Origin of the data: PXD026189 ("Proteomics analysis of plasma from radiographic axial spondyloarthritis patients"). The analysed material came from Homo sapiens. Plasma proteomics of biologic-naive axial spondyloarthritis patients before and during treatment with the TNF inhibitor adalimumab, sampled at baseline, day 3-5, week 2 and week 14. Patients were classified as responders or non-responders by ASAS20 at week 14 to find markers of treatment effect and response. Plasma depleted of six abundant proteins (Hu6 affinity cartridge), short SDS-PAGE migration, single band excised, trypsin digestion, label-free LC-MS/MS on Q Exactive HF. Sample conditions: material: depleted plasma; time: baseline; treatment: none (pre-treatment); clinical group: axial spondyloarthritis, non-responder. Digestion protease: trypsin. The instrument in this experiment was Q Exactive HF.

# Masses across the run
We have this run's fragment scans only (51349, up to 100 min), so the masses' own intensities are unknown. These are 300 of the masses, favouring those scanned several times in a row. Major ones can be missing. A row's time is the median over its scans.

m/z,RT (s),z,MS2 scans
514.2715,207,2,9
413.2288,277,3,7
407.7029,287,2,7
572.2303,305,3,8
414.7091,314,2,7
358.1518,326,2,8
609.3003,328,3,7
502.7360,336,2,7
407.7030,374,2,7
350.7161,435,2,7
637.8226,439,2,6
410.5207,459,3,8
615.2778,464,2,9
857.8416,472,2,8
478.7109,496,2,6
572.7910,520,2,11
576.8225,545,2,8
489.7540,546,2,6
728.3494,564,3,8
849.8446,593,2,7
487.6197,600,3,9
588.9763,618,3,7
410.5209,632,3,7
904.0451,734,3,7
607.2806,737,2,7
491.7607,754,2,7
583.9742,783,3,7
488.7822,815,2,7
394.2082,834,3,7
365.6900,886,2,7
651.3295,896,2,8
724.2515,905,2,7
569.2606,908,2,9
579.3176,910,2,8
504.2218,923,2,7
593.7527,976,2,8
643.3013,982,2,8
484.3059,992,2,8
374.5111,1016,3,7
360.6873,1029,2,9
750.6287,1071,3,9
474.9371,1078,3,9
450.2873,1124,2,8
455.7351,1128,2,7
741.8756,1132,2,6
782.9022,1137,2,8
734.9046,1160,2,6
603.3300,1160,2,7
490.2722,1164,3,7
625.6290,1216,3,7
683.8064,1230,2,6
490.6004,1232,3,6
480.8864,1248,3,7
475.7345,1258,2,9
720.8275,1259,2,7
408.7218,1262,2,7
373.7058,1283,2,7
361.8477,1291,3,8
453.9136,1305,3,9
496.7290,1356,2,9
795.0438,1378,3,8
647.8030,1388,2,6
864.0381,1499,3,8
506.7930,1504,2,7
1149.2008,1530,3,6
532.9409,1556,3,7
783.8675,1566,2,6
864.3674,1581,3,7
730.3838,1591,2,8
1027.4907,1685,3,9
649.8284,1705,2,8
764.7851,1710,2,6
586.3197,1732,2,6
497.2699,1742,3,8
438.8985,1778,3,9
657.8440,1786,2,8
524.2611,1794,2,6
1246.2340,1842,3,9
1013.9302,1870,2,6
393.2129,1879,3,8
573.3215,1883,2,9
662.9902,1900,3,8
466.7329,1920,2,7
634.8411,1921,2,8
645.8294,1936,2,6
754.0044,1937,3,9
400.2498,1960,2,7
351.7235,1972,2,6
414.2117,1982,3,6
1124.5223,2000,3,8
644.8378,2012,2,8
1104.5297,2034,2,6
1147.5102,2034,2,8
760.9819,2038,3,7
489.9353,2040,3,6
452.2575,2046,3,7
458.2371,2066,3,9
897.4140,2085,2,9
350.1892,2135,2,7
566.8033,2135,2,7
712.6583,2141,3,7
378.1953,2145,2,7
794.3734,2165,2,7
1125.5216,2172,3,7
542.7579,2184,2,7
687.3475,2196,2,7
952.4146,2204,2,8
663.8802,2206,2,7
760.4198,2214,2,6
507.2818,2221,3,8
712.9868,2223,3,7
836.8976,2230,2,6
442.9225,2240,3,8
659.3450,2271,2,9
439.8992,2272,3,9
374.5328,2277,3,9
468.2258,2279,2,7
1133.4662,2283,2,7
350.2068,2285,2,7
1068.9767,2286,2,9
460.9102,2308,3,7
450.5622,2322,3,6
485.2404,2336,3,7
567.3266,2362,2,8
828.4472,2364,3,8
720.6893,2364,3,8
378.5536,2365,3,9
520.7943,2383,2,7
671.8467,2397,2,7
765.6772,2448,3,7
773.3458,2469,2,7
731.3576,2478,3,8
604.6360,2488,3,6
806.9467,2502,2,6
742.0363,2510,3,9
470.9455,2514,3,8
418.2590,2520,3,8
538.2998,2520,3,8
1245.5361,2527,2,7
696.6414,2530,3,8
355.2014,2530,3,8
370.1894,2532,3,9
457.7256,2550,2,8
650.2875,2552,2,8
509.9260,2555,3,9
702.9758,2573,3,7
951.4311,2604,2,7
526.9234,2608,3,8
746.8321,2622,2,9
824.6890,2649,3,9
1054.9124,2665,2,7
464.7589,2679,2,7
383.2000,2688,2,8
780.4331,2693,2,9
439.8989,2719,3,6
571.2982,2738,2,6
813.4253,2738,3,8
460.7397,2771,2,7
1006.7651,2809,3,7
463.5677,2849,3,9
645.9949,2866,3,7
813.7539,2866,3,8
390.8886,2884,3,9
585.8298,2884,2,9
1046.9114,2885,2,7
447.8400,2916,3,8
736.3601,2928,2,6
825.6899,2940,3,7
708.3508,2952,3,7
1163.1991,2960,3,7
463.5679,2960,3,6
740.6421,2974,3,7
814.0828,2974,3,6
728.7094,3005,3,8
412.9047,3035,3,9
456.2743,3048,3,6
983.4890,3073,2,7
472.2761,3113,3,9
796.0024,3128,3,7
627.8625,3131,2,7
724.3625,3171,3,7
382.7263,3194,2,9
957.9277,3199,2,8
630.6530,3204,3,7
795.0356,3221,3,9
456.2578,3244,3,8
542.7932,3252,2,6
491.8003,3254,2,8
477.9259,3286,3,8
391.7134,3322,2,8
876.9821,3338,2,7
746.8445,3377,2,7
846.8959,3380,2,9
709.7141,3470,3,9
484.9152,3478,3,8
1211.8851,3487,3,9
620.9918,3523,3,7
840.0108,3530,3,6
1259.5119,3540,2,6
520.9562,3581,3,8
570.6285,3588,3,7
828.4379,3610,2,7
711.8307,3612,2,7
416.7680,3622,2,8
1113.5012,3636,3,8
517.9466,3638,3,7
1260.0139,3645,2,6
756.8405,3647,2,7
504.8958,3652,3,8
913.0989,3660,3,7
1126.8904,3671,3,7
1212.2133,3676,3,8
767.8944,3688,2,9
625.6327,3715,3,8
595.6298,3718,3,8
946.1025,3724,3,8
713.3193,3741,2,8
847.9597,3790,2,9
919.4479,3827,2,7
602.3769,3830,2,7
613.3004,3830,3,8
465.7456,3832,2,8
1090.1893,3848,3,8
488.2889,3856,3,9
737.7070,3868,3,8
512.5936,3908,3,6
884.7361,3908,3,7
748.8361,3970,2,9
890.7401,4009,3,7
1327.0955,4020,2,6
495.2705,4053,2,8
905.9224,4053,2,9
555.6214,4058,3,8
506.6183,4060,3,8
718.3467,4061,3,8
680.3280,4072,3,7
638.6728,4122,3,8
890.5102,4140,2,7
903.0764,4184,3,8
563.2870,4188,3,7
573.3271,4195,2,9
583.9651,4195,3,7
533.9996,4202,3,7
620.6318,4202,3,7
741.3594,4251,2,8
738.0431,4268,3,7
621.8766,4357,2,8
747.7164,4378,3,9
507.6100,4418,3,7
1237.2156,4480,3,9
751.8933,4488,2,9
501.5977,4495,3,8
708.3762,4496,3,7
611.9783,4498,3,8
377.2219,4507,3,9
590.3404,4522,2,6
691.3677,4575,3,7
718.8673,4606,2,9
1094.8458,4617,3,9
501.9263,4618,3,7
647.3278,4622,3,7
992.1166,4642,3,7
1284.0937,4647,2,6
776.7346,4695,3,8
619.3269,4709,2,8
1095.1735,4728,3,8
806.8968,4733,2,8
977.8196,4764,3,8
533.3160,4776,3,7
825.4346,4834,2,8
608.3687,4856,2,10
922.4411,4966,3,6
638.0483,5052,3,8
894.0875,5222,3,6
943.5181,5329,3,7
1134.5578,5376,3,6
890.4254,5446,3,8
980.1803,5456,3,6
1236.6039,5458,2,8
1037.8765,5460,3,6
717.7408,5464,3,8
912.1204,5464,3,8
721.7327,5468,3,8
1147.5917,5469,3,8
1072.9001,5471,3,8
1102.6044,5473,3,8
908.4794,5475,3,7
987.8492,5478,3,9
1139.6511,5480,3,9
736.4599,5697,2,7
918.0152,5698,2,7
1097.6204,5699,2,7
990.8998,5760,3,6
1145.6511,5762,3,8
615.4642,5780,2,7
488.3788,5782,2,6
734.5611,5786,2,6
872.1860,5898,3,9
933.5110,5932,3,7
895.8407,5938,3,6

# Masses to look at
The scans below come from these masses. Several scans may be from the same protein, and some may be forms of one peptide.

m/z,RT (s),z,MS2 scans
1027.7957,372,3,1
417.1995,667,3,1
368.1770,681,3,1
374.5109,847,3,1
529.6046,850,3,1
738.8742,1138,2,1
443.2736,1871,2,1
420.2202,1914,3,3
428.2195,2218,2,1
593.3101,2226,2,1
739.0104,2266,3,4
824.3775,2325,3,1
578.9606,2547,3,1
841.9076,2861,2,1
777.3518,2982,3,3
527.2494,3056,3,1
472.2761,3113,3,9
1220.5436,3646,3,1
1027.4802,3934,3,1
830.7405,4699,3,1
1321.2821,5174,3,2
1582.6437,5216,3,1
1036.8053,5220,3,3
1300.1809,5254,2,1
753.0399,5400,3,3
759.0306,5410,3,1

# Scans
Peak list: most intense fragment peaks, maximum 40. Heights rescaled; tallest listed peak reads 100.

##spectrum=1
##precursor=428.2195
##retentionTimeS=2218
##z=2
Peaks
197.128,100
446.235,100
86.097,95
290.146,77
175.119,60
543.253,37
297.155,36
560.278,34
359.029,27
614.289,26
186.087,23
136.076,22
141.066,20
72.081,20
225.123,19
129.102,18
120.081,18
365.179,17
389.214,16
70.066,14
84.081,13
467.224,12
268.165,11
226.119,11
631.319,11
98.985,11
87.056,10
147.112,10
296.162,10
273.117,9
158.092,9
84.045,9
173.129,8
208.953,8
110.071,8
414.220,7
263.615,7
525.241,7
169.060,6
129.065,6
Rank 1: [Gln->pyro-Glu]-QLANGVDR
Certainty: 0.99
Alternatives: nothing close
Source protein: Complement C3 (C3, P01024)
What each peak is:
175.119 → y1+ +R
290.146 → y2+ +D
389.214 → y3+ +V
446.235 → y4+ +G
560.278 → y5+ +N
631.319 → y6+ +A
225.123 → b2+ +[Gln->pyro-Glu]-QL
296.162 → b3+ +A
467.224 → b5+ +NG
158.092 → y1-NH3+
273.117 → y2-NH3+
543.253 → y5-NH3+
614.289 → y6-NH3+
84.045 → a1+
197.128 → a2+
268.165 → a3+
186.087 → int. AN
72.081 → immonium V
86.097 → immonium L/I
87.056 → immonium N

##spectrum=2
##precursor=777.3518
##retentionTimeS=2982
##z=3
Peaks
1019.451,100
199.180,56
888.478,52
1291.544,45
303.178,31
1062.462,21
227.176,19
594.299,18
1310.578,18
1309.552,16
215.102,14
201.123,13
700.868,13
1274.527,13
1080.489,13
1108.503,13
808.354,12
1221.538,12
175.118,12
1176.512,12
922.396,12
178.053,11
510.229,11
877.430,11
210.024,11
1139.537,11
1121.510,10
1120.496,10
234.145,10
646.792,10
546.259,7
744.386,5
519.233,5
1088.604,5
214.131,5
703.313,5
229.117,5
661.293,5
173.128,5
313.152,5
Rank 1: GRPGPQ[Deamidated]PWC[Carbamidomethyl]ATTPNFDQDQR via the M+1 peak
Certainty: 0.90
Alternatives: nothing close
Source protein: Coagulation factor XII (F12, P00748)
What each peak is:
175.118 → y1+ +R
303.178 → y2+ +Q
546.259 → y4+ +QD
661.293 → y5+ +D
808.354 → y6+ +F
922.396 → y7+ +N
1019.451 → y8+ +P
510.229 → y8++
1120.496 → y9+ +T
1221.538 → y10+ +T
646.792 → y11++ +A
214.131 → b2+ +GR
594.299 → b6+
877.430 → b8+ +PW
519.233 → b9++ +C[Carbamidomethyl]
1108.503 → b10+ +A
1310.578 → b12+ +TT
313.152 → int. TPN
1121.510 → y9+ isotope

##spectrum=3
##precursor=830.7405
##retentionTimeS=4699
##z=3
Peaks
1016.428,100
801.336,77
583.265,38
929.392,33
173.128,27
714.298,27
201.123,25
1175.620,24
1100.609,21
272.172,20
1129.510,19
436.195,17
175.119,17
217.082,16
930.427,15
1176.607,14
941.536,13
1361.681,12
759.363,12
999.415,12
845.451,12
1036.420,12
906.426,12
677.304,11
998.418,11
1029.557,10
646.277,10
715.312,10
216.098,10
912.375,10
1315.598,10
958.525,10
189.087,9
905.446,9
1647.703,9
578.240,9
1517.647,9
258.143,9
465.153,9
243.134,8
Rank 1: VTSTLTIKESDWLGQSM[Oxidation]FTC[Propionamide]R
Certainty: 0.35
Alternatives: nothing close
Source protein: Immunoglobulin heavy constant mu (IGHM, P01871), if the peptide is right
What each peak is:
175.119 → y1+ +R
1016.428 → y8+
1129.510 → y9+ +L
1315.598 → y10+ +W
1517.647 → y12+ +SD
201.123 → b2+ +VT
1175.620 → b11+
1361.681 → b12+ +W
998.418 → y8-H2O+
173.128 → a2+
999.415 → y8-H2O+ isotope

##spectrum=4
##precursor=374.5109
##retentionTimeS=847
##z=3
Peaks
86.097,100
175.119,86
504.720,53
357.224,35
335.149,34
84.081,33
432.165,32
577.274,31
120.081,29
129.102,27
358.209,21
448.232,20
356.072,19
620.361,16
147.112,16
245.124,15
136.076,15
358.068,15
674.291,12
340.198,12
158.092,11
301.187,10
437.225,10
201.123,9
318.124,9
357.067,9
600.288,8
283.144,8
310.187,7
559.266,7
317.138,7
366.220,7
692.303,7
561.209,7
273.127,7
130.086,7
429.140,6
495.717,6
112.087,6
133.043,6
Rank 1: LC[Carbamidomethyl]RDELC[Carbamidomethyl]R
Certainty: 0.99
Alternatives: nothing close
Source protein: Complement C3 (C3, P01024)
What each peak is:
175.119 → y1+ +R
335.149 → y2+ +C[Carbamidomethyl]
448.232 → y3+ +L
577.274 → y4+ +E
692.303 → y5+ +D
504.720 → y7++ +C[Carbamidomethyl]R
273.127 → b4++
674.291 → b5+ +E
158.092 → y1-NH3+
317.138 → y2-H2O+
318.124 → y2-NH3+
559.266 → y4-H2O+
495.717 → y7-H2O++
432.165 → int. C[Carbamidomethyl]RD
561.209 → int. C[Carbamidomethyl]RDE
86.097 → immonium L/I
112.087 → immonium R-NH3
133.043 → immonium C(cam)

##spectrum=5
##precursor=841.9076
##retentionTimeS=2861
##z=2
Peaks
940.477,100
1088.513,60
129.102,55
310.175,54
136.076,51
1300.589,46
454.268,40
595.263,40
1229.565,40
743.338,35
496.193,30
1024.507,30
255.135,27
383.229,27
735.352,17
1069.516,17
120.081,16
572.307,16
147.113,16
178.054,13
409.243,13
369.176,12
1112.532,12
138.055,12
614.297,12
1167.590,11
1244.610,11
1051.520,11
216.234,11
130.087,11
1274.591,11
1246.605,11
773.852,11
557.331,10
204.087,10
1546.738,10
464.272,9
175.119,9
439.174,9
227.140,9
Rank 1: [Delta:H(2)C(2)]-LDKAC[Carbamidomethyl]EPGVDYVYK
Certainty: 0.90
Alternatives: nothing close
Source protein: Complement C3 (C3, P01024)
What each peak is:
147.113 → y1+ +K
310.175 → y2+ +Y
409.243 → y3+ +V
572.307 → y4+ +Y
940.477 → y8+
1069.516 → y9+ +E
1229.565 → y10+ +C[Carbamidomethyl]
1300.589 → y11+ +A
255.135 → b2+ +[Delta:H(2)C(2)]-LD
383.229 → b3+ +K
454.268 → b4+ +A
614.297 → b5+ +C[Carbamidomethyl]
743.338 → b6+ +E
1274.591 → b11+
129.102 → y1-H2O+
130.087 → y1-NH3+
1051.520 → y9-H2O+
227.140 → a2+
369.176 → int. PGVD
136.076 → immonium Y

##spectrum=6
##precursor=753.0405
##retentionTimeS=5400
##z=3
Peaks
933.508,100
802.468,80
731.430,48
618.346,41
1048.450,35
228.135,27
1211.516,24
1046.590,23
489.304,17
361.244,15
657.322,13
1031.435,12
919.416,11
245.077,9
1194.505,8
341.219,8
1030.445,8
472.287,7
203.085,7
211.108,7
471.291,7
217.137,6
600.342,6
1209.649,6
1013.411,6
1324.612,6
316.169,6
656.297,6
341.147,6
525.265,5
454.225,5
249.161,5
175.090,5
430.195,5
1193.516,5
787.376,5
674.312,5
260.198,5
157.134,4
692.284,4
Rank 1: VQLSNDFDEYIMAIEQTIK
Certainty: 0.99
Alternatives: nothing close
Source protein: Complement C3 (C3, P01024)
What each peak is:
260.198 → y2+ +IK
361.244 → y3+ +T
489.304 → y4+ +Q
618.346 → y5+ +E
731.430 → y6+ +I
802.468 → y7+ +A
933.508 → y8+ +M
1046.590 → y9+ +I
1209.649 → y10+ +Y
228.135 → b2+ +VQ
341.219 → b3+ +L
657.322 → b6+ +SND
919.416 → b8+ +FD
1048.450 → b9+ +E
1211.516 → b10+ +Y
1324.612 → b11+ +I
471.291 → y4-H2O+
600.342 → y5-H2O+
211.108 → b2-NH3+
525.265 → b5-NH3+
1030.445 → b9-H2O+
1031.435 → b9-NH3+
1193.516 → b10-H2O+
1194.505 → b10-NH3+
175.090 → int. MA-CO
203.085 → int. MA
245.077 → int. DE
316.169 → int. IMA
430.195 → int. LSND

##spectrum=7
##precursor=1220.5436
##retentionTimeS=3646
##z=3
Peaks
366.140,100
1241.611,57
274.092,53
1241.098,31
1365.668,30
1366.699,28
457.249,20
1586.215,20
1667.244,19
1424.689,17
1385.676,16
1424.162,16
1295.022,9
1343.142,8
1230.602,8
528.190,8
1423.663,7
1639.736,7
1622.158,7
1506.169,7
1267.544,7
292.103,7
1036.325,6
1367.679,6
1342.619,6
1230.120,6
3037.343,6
Rank 1: unknown

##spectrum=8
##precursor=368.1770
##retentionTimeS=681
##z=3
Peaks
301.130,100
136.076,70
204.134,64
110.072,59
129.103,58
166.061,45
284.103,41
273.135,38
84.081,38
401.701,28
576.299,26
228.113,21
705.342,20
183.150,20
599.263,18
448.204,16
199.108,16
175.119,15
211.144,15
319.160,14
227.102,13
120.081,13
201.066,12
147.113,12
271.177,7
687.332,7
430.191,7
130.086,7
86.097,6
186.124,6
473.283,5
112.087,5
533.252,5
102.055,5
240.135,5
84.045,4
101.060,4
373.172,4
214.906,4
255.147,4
Rank 1: YHPEKEDGK
Certainty: 0.99
Alternatives: nothing close
Source protein: Complement C3 (C3, P01024)
What each peak is:
147.113 → y1+ +K
204.134 → y2+ +G
319.160 → y3+ +D
448.204 → y4+ +E
576.299 → y5+ +K
705.342 → y6+ +E
401.701 → y7++ +P
301.130 → b2+ +YH
129.103 → y1-H2O+
130.086 → y1-NH3+
186.124 → y2-H2O+
430.191 → y4-H2O+
687.332 → y6-H2O+
273.135 → a2+
199.108 → int. PE-CO
227.102 → int. PE
373.172 → int. KED
84.045 → immonium E-H2O
84.081 → immonium K-NH3
102.055 → immonium E
110.072 → immonium H
136.076 → immonium Y

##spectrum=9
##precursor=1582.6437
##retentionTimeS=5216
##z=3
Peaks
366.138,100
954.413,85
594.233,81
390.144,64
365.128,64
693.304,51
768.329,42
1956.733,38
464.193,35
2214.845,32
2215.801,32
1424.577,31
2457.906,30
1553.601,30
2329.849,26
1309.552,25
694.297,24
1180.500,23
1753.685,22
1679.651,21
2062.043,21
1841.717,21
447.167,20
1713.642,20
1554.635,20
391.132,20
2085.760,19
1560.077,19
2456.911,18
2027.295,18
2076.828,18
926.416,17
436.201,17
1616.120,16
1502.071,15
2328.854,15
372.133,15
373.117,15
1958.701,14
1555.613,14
Rank 1: DTWVEHWPEEDEC[Carbamidomethyl]QDEEN[Deamidated]QKQC[Carbamidomethyl]Q[Deamidated]DLGAFTESMVVFGC[Carbamidomethyl]PN
Certainty: 0.20
Alternatives: DTWVEHWPEEDEC[Carbamidomethyl]QDEEN[Deamidated]QKQ[Deamidated]C[Carbamidomethyl]QDLGAFTESMVVFGC[Carbamidomethyl]PN 0.20; DTWVEHWPEEDEC[Carbamidomethyl]QDEENQ[Deamidated]KQC[Carbamidomethyl]Q[Deamidated]DLGAFTESMVVFGC[Carbamidomethyl]PN 0.20; DTWVEHWPEEDEC[Carbamidomethyl]QDEENQ[Deamidated]KQ[Deamidated]C[Carbamidomethyl]QDLGAFTESMVVFGC[Carbamidomethyl]PN 0.15
Source protein: Complement C3 (C3, P01024), if the peptide is right
What each peak is for the first candidate:
390.144 → y3+ +C[Carbamidomethyl]PN
447.167 → y4+ +G
594.233 → y5+ +F
693.304 → y6+ +V
768.329 → b6+
954.413 → b7+ +W
1180.500 → b9+ +PE
1309.552 → b10+ +E
1424.577 → b11+ +D
1553.601 → b12+ +E
1713.642 → b13+ +C[Carbamidomethyl]
1841.717 → b14+ +Q
1956.733 → b15+ +D
2085.760 → b16+ +E
2214.845 → b17+ +E
2329.849 → b18+ +N[Deamidated]
2457.906 → b19+ +Q
1502.071 → b23++
1616.120 → b25++ +DL
1753.685 → b28++ +GAF
2027.295 → b33++
2076.828 → b34++ +V
372.133 → y3-H2O+
373.117 → y3-NH3+
926.416 → a7+
365.128 → int. FGC[Carbamidomethyl]
464.193 → int. VFGC[Carbamidomethyl]

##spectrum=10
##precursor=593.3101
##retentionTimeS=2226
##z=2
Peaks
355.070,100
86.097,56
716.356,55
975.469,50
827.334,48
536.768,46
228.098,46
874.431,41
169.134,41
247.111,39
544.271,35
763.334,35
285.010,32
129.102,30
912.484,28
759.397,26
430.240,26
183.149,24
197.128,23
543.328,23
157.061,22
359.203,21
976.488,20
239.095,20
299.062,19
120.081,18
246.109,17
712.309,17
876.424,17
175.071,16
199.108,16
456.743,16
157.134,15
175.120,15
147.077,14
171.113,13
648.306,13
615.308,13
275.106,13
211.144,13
Rank 1: LPTDSELAPRS
Certainty: 0.99
Alternatives: nothing close
Source protein: Selenoprotein P (SELENOP, P49908)
What each peak is:
359.203 → y3+ +PRS
430.240 → y4+ +A
543.328 → y5+ +L
759.397 → y7+ +SE
874.431 → y8+ +D
975.469 → y9+ +T
536.768 → y10++ +P
211.144 → b2+ +LP
183.149 → a2+
86.097 → immonium L/I

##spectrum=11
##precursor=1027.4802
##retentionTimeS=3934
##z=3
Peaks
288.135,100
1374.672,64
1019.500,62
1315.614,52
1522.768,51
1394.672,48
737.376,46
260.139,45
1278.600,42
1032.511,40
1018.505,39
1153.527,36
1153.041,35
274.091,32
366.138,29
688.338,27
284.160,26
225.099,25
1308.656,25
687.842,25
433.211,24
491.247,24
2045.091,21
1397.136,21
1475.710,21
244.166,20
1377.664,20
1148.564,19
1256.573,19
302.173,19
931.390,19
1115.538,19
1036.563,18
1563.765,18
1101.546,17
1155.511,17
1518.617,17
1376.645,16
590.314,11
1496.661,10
Rank 1: TWYPEVPKC[Carbamidomethyl]EWETPEGC[Carbamidomethyl]EQ[Deamidated]VLTGKR
Certainty: 0.80
Alternatives: nothing close
Source protein: C4b-binding protein alpha chain (C4BPA, P04003), if the peptide is right
What each peak is:
1148.564 → y10+
1374.672 → y12+ +PE
687.842 → y12++
1475.710 → y13+ +T
1153.041 → y19++
1315.614 → y22++ +PEV
1397.136 → y23++ +Y
288.135 → b2+ +TW
260.139 → a2+
688.338 → y12++ isotope

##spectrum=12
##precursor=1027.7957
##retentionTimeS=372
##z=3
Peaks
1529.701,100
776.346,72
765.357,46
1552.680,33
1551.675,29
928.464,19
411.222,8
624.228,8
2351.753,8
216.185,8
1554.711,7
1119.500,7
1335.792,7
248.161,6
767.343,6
Rank 1: C[Carbamidomethyl]LEVEGHRLC[Carbamidomethyl]HC[Carbamidomethyl]PVGYTGAFC[Carbamidomethyl]DVDTK via the M+1 peak
Certainty: 0.60
Alternatives: nothing close
Source protein: Coagulation factor XII (F12, P00748), if the peptide is right
What each peak is:
248.161 → y2+ +TK
1529.701 → y14+
765.357 → y14++
1551.675 → b12+
776.346 → b12++
1119.500 → y19-H2O++
767.343 → b12-H2O++
1552.680 → b12+ isotope

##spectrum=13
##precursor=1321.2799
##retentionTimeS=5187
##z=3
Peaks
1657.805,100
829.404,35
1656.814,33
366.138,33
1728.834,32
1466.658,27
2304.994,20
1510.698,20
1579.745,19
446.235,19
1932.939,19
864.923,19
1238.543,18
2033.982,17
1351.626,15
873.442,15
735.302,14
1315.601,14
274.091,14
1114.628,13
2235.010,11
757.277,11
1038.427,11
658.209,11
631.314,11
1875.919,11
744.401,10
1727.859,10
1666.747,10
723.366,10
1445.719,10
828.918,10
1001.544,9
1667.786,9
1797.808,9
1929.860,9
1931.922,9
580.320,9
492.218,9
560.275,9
Compared with scan 1, this peptide measures about 3106.39 Da heavier. Recurring here: that scan's y4+, y5+ and y6+.
Rank 1: YRGDQDATMSILDISMMTGFAPDTDDLKQ[Deamidated]LANGVDR
Certainty: 0.99
Alternatives: nothing close
Source protein: Complement C3 (C3, P01024)
What each peak is:
446.235 → y4+
560.275 → y5+ +N
631.314 → y6+ +A
744.401 → y7+ +L
873.442 → y8+ +Q[Deamidated]
1001.544 → y9+ +K
1114.628 → y10+ +L
1445.719 → y13+ +TDD
723.366 → y13++
1657.805 → y15+ +PD
829.404 → y15++
1728.834 → y16+ +A
864.923 → y16++
1875.919 → y17+ +F
1932.939 → y18+ +G
2033.982 → y19+ +T
492.218 → b4+
735.302 → b6+ +QD
1038.427 → b9+ +ATM
1238.543 → b11+ +SI
1351.626 → b12+ +L
1466.658 → b13+ +D
1579.745 → b14+ +I
1666.747 → b15+ +S
1797.808 → b16+ +M
2304.994 → b21+
1315.601 → precursor-NH3+++

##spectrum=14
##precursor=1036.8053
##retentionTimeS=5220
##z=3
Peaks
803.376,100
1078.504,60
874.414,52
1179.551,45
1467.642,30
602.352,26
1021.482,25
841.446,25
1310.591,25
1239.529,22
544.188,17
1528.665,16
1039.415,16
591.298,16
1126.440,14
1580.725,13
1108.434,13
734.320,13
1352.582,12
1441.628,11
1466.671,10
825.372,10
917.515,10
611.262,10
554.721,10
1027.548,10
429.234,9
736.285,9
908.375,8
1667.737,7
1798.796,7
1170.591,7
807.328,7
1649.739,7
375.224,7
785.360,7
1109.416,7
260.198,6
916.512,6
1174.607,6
Rank 1: YRGDQ[Deamidated]DATMSILDISMMTGFAPDTDDLK
Certainty: 0.90
Alternatives: nothing close
Source protein: Complement C3 (C3, P01024)
What each peak is:
260.198 → y2+ +LK
375.224 → y3+ +D
591.298 → y5+ +TD
803.376 → y7+ +PD
874.414 → y8+ +A
1021.482 → y9+ +F
1078.504 → y10+ +G
1179.551 → y11+ +T
1310.591 → y12+ +M
1441.628 → y13+ +M
1528.665 → y14+ +S
736.285 → b6+
807.328 → b7+ +A
908.375 → b8+ +T
1039.415 → b9+ +M
1126.440 → b10+ +S
1239.529 → b11+ +I
1467.642 → b13+ +LD
734.320 → b13++
1580.725 → b14+ +I
1798.796 → b16+ +SM
785.360 → y7-H2O+
1108.434 → b10-H2O+
1109.416 → b10-NH3+
554.721 → b10-H2O++
611.262 → b11-H2O++
1649.739 → b15-H2O+
825.372 → b15-H2O++
429.234 → int. SILD
544.188 → int. PDTDD

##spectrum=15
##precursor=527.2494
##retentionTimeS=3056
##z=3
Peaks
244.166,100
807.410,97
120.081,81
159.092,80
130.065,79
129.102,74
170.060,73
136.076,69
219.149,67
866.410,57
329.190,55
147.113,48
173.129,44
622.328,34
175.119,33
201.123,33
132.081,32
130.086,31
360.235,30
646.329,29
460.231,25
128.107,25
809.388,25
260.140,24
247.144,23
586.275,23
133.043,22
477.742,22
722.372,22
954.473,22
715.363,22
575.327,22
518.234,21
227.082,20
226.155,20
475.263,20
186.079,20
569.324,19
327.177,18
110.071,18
Rank 1: QDQRWGYC[Carbamidomethyl]LEPK
Certainty: 0.90
Alternatives: nothing close
Source protein: Coagulation factor XII (F12, P00748)
What each peak is:
147.113 → y1+ +K
244.166 → y2+ +P
646.329 → y5+ +C[Carbamidomethyl]LE
809.388 → y6+ +Y
866.410 → y7+ +G
129.102 → y1-H2O+
130.086 → y1-NH3+
226.155 → y2-H2O+
518.234 → y8-NH3++
586.275 → int. DQRW
133.043 → immonium C(cam)
136.076 → immonium Y
159.092 → immonium W

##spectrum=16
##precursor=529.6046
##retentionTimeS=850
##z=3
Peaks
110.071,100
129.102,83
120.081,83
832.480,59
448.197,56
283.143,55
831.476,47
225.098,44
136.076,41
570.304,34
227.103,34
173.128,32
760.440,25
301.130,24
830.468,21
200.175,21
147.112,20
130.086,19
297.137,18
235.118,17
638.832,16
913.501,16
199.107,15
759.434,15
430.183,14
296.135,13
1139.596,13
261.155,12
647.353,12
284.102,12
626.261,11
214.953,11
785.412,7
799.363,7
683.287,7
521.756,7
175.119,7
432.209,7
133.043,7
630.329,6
Rank 1: FYHPEKED[Dehydrated]GKLNK
Certainty: 0.55
Alternatives: FYHPEKE[Dehydrated]DGKLNK 0.30
Source protein: Complement C3 (C3, P01024)
What each peak is for the first candidate:
147.112 → y1+ +K
261.155 → y2+ +N
785.412 → y7+
913.501 → y8+ +K
1139.596 → y10+ +PE
570.304 → y10++
638.832 → y11++ +H
448.197 → b3+ +FYH
129.102 → y1-H2O+
130.086 → y1-NH3+
430.183 → b3-H2O+
283.143 → a2+
199.107 → int. PE-CO
227.103 → int. PE
235.118 → int. HP
301.130 → int. YH
110.071 → immonium H
120.081 → immonium F
136.076 → immonium Y

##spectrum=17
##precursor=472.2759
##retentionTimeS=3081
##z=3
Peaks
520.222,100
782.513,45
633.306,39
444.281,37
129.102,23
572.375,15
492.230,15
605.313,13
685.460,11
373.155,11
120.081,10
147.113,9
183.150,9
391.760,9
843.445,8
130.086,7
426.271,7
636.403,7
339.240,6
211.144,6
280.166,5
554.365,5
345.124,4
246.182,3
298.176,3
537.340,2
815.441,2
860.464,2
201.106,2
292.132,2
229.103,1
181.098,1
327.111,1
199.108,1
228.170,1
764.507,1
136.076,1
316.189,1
Rank 1: none found

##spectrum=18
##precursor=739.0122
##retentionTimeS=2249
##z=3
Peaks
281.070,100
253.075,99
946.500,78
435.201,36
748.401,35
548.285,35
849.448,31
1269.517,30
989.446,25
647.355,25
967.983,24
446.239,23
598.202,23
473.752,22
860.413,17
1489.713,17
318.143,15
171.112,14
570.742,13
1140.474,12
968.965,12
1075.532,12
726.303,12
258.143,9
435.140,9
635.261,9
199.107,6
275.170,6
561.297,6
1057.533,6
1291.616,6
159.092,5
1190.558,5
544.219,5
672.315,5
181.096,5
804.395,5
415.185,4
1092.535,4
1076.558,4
Rank 1: C[Pyro-carbamidomethyl]HPGYKPTTDEPTTVIC[Carbamidomethyl]QK
Certainty: 0.75
Alternatives: nothing close
Source protein: C4b-binding protein alpha chain (C4BPA, P04003), if the peptide is right
What each peak is:
275.170 → y2+ +QK
435.201 → y3+ +C[Carbamidomethyl]
548.285 → y4+ +I
647.355 → y5+ +V
748.401 → y6+ +T
849.448 → y7+ +T
946.500 → y8+ +P
473.752 → y8++
1075.532 → y9+ +E
1190.558 → y10+ +D
1291.616 → y11+ +T
1489.713 → y13+ +PT
967.983 → y17++
281.070 → b2+ +C[Pyro-carbamidomethyl]H
435.140 → b4+ +PG
598.202 → b5+ +Y
726.303 → b6+ +K
1140.474 → b10+
570.742 → b10++
1269.517 → b11+ +E
635.261 → b11++
258.143 → y2-NH3+
1057.533 → y9-H2O+
253.075 → a2+
171.112 → int. PT-CO
181.096 → int. PT-H2O
199.107 → int. PT
318.143 → int. PGY
446.239 → int. PGYK
544.219 → int. PTTDE

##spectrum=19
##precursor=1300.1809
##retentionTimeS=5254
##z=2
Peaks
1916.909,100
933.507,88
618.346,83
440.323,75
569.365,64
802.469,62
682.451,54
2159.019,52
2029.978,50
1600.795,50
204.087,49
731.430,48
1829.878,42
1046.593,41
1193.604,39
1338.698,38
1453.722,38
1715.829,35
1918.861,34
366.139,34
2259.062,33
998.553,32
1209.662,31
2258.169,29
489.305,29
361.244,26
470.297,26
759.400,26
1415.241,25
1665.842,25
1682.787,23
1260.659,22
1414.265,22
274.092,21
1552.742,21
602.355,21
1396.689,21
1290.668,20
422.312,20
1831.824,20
Rank 1: LVKVQ[Deamidated]LSNDFDEYIMAIEQTIK via the M+1 peak
Certainty: 0.90
Alternatives: nothing close
Source protein: Complement C3 (C3, P01024)
What each peak is:
361.244 → y3+ +TIK
489.305 → y4+ +Q
618.346 → y5+ +E
731.430 → y6+ +I
802.469 → y7+ +A
933.507 → y8+ +M
1046.593 → y9+ +I
1209.662 → y10+ +Y
1338.698 → y11+ +E
1453.722 → y12+ +D
1600.795 → y13+ +F
1715.829 → y14+ +D
1829.878 → y15+ +N
1916.909 → y16+ +S
2029.978 → y17+ +L
2159.019 → y18+ +Q[Deamidated]
1193.604 → y20++ +KV
440.323 → b4+
569.365 → b5+ +Q[Deamidated]
682.451 → b6+ +L
998.553 → b9+ +SND
1260.659 → b11+ +FD
1552.742 → b13+ +EY
1665.842 → b14+ +I
422.312 → b4-H2O+
1290.668 → precursor-H2O++
470.297 → int. KVQ[Deamidated]L

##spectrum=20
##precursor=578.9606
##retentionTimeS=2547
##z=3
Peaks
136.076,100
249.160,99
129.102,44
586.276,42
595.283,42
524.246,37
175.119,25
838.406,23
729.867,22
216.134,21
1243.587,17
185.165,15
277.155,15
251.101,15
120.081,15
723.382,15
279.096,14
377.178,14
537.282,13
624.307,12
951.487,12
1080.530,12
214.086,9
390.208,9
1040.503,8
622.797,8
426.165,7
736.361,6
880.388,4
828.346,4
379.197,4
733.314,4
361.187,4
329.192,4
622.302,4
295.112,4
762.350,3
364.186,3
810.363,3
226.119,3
Rank 1: YISKYELDKAFSDR
Certainty: 0.99
Alternatives: nothing close
Source protein: Complement C3 (C3, P01024)
What each peak is:
175.119 → y1+ +R
377.178 → y3+ +SD
524.246 → y4+ +F
595.283 → y5+ +A
723.382 → y6+ +K
838.406 → y7+ +D
951.487 → y8+ +L
1080.530 → y9+ +E
1243.587 → y10+ +Y
622.302 → y10++
729.867 → y12++ +SK
277.155 → b2+ +YI
364.186 → b3+ +S
249.160 → a2+
216.134 → int. SK
361.187 → int. SKY-H2O
379.197 → int. SKY
120.081 → immonium F
136.076 → immonium Y
Apparently also in the isolation window: DYFM[Oxidation]PC[Carbamidomethyl]PGR/2 at m/z 579.74, with b2+ 279.096, y3+ 329.192, b3+ 426.165, y5+ 586.276, y6+ 733.314

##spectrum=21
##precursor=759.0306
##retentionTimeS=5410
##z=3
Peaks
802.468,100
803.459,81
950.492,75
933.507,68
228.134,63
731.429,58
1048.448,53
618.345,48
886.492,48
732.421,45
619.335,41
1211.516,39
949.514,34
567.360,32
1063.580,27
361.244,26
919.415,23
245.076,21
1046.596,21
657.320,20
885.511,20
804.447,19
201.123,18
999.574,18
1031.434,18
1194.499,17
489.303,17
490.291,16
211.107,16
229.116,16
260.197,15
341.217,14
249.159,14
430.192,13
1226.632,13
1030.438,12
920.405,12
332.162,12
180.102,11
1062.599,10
Rank 1: VQLSNDFDEYIM[Oxidation]AIEQ[Deamidated]TIK via the M+1 peak
Certainty: 0.80
Alternatives: VQLSN[Deamidated]DFDEYIM[Oxidation]AIEQ[Deamidated]TIK 0.05
Source protein: Complement C3 (C3, P01024)
What each peak is for the first candidate:
260.197 → y2+ +IK
361.244 → y3+ +T
490.291 → y4+ +Q[Deamidated]
619.335 → y5+ +E
732.421 → y6+ +I
803.459 → y7+ +A
950.492 → y8+ +M[Oxidation]
1063.580 → y9+ +I
1226.632 → y10+ +Y
228.134 → b2+ +VQ
341.217 → b3+ +L
657.320 → b6+ +SND
919.415 → b8+ +FD
1048.448 → b9+ +E
1211.516 → b10+ +Y
886.492 → y8-CH4SO+
999.574 → y9-CH4SO+
211.107 → b2-NH3+
1030.438 → b9-H2O+
1031.434 → b9-NH3+
1194.499 → b10-NH3+
201.123 → int. LS
245.076 → int. DE
332.162 → int. IM[Oxidation]A
430.192 → int. LSND

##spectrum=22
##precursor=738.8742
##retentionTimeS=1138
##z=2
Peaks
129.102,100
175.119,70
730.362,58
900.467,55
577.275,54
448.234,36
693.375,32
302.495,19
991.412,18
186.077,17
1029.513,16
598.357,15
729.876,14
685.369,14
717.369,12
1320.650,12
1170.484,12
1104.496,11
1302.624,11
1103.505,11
Relative to scan 4, the neutral mass is about 355.22 Da heavier. Shared peaks include that scan's y1+, y3+ and y4+. Moved by the same mass: scan 4's b5+ to 1029.513 (b8+ here).
Rank 1: LNKLC[Carbamidomethyl]RDELC[Carbamidomethyl]R
Certainty: 0.90
Alternatives: nothing close
Source protein: Complement C3 (C3, P01024)
What each peak is:
175.119 → y1+ +R
448.234 → y3+ +LC[Carbamidomethyl]
577.275 → y4+ +E
900.467 → b7+
1029.513 → b8+ +E
1302.624 → b10+ +LC[Carbamidomethyl]
991.412 → y7-NH3+
1103.505 → y8-H2O+
1104.496 → y8-NH3+
729.876 → precursor-H2O++
730.362 → precursor-NH3++

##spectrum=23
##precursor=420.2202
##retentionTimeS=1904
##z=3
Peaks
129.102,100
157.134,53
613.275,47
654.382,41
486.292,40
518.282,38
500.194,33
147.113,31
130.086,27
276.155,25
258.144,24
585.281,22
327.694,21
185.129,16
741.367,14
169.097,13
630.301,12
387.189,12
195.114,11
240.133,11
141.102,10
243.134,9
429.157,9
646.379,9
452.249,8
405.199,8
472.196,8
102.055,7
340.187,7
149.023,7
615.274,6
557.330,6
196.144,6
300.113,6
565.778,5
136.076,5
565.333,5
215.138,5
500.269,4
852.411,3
Rank 1: C[Pyro-carbamidomethyl]REALKLEEK
Certainty: 0.75
Alternatives: nothing close
Source protein: Complement C3 (C3, P01024), if the peptide is right
What each peak is:
147.113 → y1+ +K
276.155 → y2+ +E
405.199 → y3+ +E
518.282 → y4+ +L
646.379 → y5+ +K
300.113 → b2+ +C[Pyro-carbamidomethyl]R
429.157 → b3+ +E
500.194 → b4+ +A
613.275 → b5+ +L
741.367 → b6+ +K
129.102 → y1-H2O+
130.086 → y1-NH3+
258.144 → y2-H2O+
387.189 → y3-H2O+
500.269 → y4-H2O+
472.196 → a4+
585.281 → a5+
102.055 → immonium E

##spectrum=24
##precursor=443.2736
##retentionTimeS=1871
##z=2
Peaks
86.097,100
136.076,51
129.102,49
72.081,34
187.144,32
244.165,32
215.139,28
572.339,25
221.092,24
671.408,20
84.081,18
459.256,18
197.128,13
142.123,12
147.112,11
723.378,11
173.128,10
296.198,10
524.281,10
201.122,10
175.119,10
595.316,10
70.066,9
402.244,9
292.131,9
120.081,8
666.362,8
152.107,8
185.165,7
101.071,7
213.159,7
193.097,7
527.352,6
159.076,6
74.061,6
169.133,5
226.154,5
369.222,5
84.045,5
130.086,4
Rank 1: TLVISQPK
Certainty: 0.99
Alternatives: nothing close
Source protein: Tyrosine-protein phosphatase non-receptor type 13 (PTPN13, Q12923)
What each peak is:
147.112 → y1+ +K
244.165 → y2+ +P
459.256 → y4+ +SQ
572.339 → y5+ +I
671.408 → y6+ +V
215.139 → b2+ +TL
129.102 → y1-H2O+
130.086 → y1-NH3+
226.154 → y2-H2O+
197.128 → b2-H2O+
296.198 → b3-H2O+
74.061 → a1+
187.144 → a2+
173.128 → int. IS-CO
185.165 → int. LV-CO
201.122 → int. IS
213.159 → int. LV
70.066 → immonium P
72.081 → immonium V
84.045 → immonium Q-NH3
84.081 → immonium K-NH3
86.097 → immonium L/I
101.071 → immonium Q

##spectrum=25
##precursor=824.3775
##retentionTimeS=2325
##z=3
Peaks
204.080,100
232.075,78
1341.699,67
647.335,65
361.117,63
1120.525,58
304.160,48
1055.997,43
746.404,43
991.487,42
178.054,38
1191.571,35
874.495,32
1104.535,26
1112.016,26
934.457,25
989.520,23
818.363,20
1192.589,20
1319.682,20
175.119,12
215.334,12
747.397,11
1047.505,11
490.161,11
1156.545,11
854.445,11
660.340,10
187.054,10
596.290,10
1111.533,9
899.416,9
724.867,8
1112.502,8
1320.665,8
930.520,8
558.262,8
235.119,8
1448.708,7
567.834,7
Rank 1: C[Carbamidomethyl]AEENC[Carbamidomethyl]FIQKSDDKVTLEER
Certainty: 0.99
Alternatives: nothing close
Source protein: Complement C3 (C3, P01024)
What each peak is:
175.119 → y1+ +R
304.160 → y2+ +E
647.335 → y5+ +TLE
746.404 → y6+ +V
874.495 → y7+ +K
989.520 → y8+ +D
1104.535 → y9+ +D
1191.571 → y10+ +S
596.290 → y10++
1319.682 → y11+ +K
660.340 → y11++
854.445 → y14++ +FIQ
934.457 → y15++ +C[Carbamidomethyl]
991.487 → y16++ +N
1055.997 → y17++ +E
1120.525 → y18++ +E
232.075 → b2+ +C[Carbamidomethyl]A
361.117 → b3+ +E
490.161 → b4+ +E
1047.505 → y17-NH3++
1111.533 → y18-H2O++
1112.016 → y18-NH3++
204.080 → a2+
818.363 → precursor-H2O+++

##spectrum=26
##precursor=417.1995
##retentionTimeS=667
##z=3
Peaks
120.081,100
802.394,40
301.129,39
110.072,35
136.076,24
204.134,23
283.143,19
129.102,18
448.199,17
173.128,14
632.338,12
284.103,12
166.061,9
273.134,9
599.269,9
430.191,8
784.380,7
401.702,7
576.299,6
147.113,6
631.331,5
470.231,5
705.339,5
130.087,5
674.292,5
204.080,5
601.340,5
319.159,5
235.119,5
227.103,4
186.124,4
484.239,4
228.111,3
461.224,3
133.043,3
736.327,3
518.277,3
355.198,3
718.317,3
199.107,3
Against scan 8, the neutral mass is about 147.07 Da heavier. The peaks in common include that scan's y1+, y2+, y3+, y5+ and y6+. Shifted by that mass: scan 8's b2+ to 448.199 (b3+ here).
Rank 1: FYHPEKEDGK
Certainty: 0.99
Alternatives: nothing close
Source protein: Complement C3 (C3, P01024)
What each peak is:
147.113 → y1+ +K
204.134 → y2+ +G
319.159 → y3+ +D
576.299 → y5+ +KE
705.339 → y6+ +E
470.231 → y8++ +HP
448.199 → b3+ +FYH
273.134 → b4++ +P
674.292 → b5+ +E
802.394 → b6+ +K
401.702 → b6++
129.102 → y1-H2O+
130.087 → y1-NH3+
186.124 → y2-H2O+
461.224 → y8-H2O++
430.191 → b3-H2O+
784.380 → b6-H2O+
283.143 → a2+
199.107 → int. PE-CO
227.103 → int. PE
235.119 → int. HP
301.129 → int. YH
355.198 → int. PEK
484.239 → int. PEKE
599.269 → int. PEKED
110.072 → immonium H
120.081 → immonium F
136.076 → immonium Y

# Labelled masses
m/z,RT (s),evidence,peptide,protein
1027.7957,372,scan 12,C[Carbamidomethyl]LEVEGHRLC[Carbamidomethyl]HC[Carbamidomethyl]PVGYTGAFC[Carbamidomethyl]DVDTK via the M+1 peak (uncertain),"F12, if the peptide is right"
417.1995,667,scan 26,FYHPEKEDGK,C3
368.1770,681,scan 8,YHPEKEDGK,C3
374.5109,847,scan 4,LC[Carbamidomethyl]RDELC[Carbamidomethyl]R,C3
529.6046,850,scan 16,FYHPEKED[Dehydrated]GKLNK (site uncertain),C3
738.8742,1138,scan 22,LNKLC[Carbamidomethyl]RDELC[Carbamidomethyl]R,C3
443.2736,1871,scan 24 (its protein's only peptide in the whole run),TLVISQPK,PTPN13 (rests on one peptide)
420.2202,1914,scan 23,C[Pyro-carbamidomethyl]REALKLEEK (uncertain),"C3, if the peptide is right"
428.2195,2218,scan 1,[Gln->pyro-Glu]-QLANGVDR,C3
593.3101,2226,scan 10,LPTDSELAPRS,SELENOP
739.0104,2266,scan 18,C[Pyro-carbamidomethyl]HPGYKPTTDEPTTVIC[Carbamidomethyl]QK (uncertain),"C4BPA, if the peptide is right"
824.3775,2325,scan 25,C[Carbamidomethyl]AEENC[Carbamidomethyl]FIQKSDDKVTLEER,C3
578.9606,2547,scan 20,YISKYELDKAFSDR,C3
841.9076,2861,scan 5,[Delta:H(2)C(2)]-LDKAC[Carbamidomethyl]EPGVDYVYK,C3
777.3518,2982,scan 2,GRPGPQ[Deamidated]PWC[Carbamidomethyl]ATTPNFDQDQR via the M+1 peak,F12
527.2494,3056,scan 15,QDQRWGYC[Carbamidomethyl]LEPK,F12
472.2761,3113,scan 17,unknown,-
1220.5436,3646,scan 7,unknown,-
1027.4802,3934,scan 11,TWYPEVPKC[Carbamidomethyl]EWETPEGC[Carbamidomethyl]EQ[Deamidated]VLTGKR (uncertain),"C4BPA, if the peptide is right"
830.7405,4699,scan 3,VTSTLTIKESDWLGQSM[Oxidation]FTC[Propionamide]R (only a guess),"IGHM, if the peptide is right"
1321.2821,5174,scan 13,YRGDQDATMSILDISMMTGFAPDTDDLKQ[Deamidated]LANGVDR,C3
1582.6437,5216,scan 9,DTWVEHWPEEDEC[Carbamidomethyl]QDEEN[Deamidated]QKQC[Carbamidomethyl]Q[Deamidated]DLGAFTESMVVFGC[Carbamidomethyl]PN (only a guess),"C3, if the peptide is right"
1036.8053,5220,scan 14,YRGDQ[Deamidated]DATMSILDISMMTGFAPDTDDLK,C3
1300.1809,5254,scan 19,LVKVQ[Deamidated]LSNDFDEYIMAIEQTIK via the M+1 peak,C3
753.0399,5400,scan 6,VQLSNDFDEYIMAIEQTIK,C3
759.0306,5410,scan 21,VQLSNDFDEYIM[Oxidation]AIEQ[Deamidated]TIK via the M+1 peak (uncertain),C3

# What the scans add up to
- Scans 1, 4, 5, 6, 8, 13, 14, 16, 19, 20, 21, 22, 25 and 26: 13 peptides of Complement C3 (C3, P01024). These scans cover residues 1392-1441, 1492-1546 and 1549-1570 of its 1663 residues. Scans 9 and 23 may belong here too.
- Scans 2 and 15: 2 peptides of Coagulation factor XII (F12, P00748). These scans cover residues 65-92 of its 615 residues. Scan 12 may belong here too.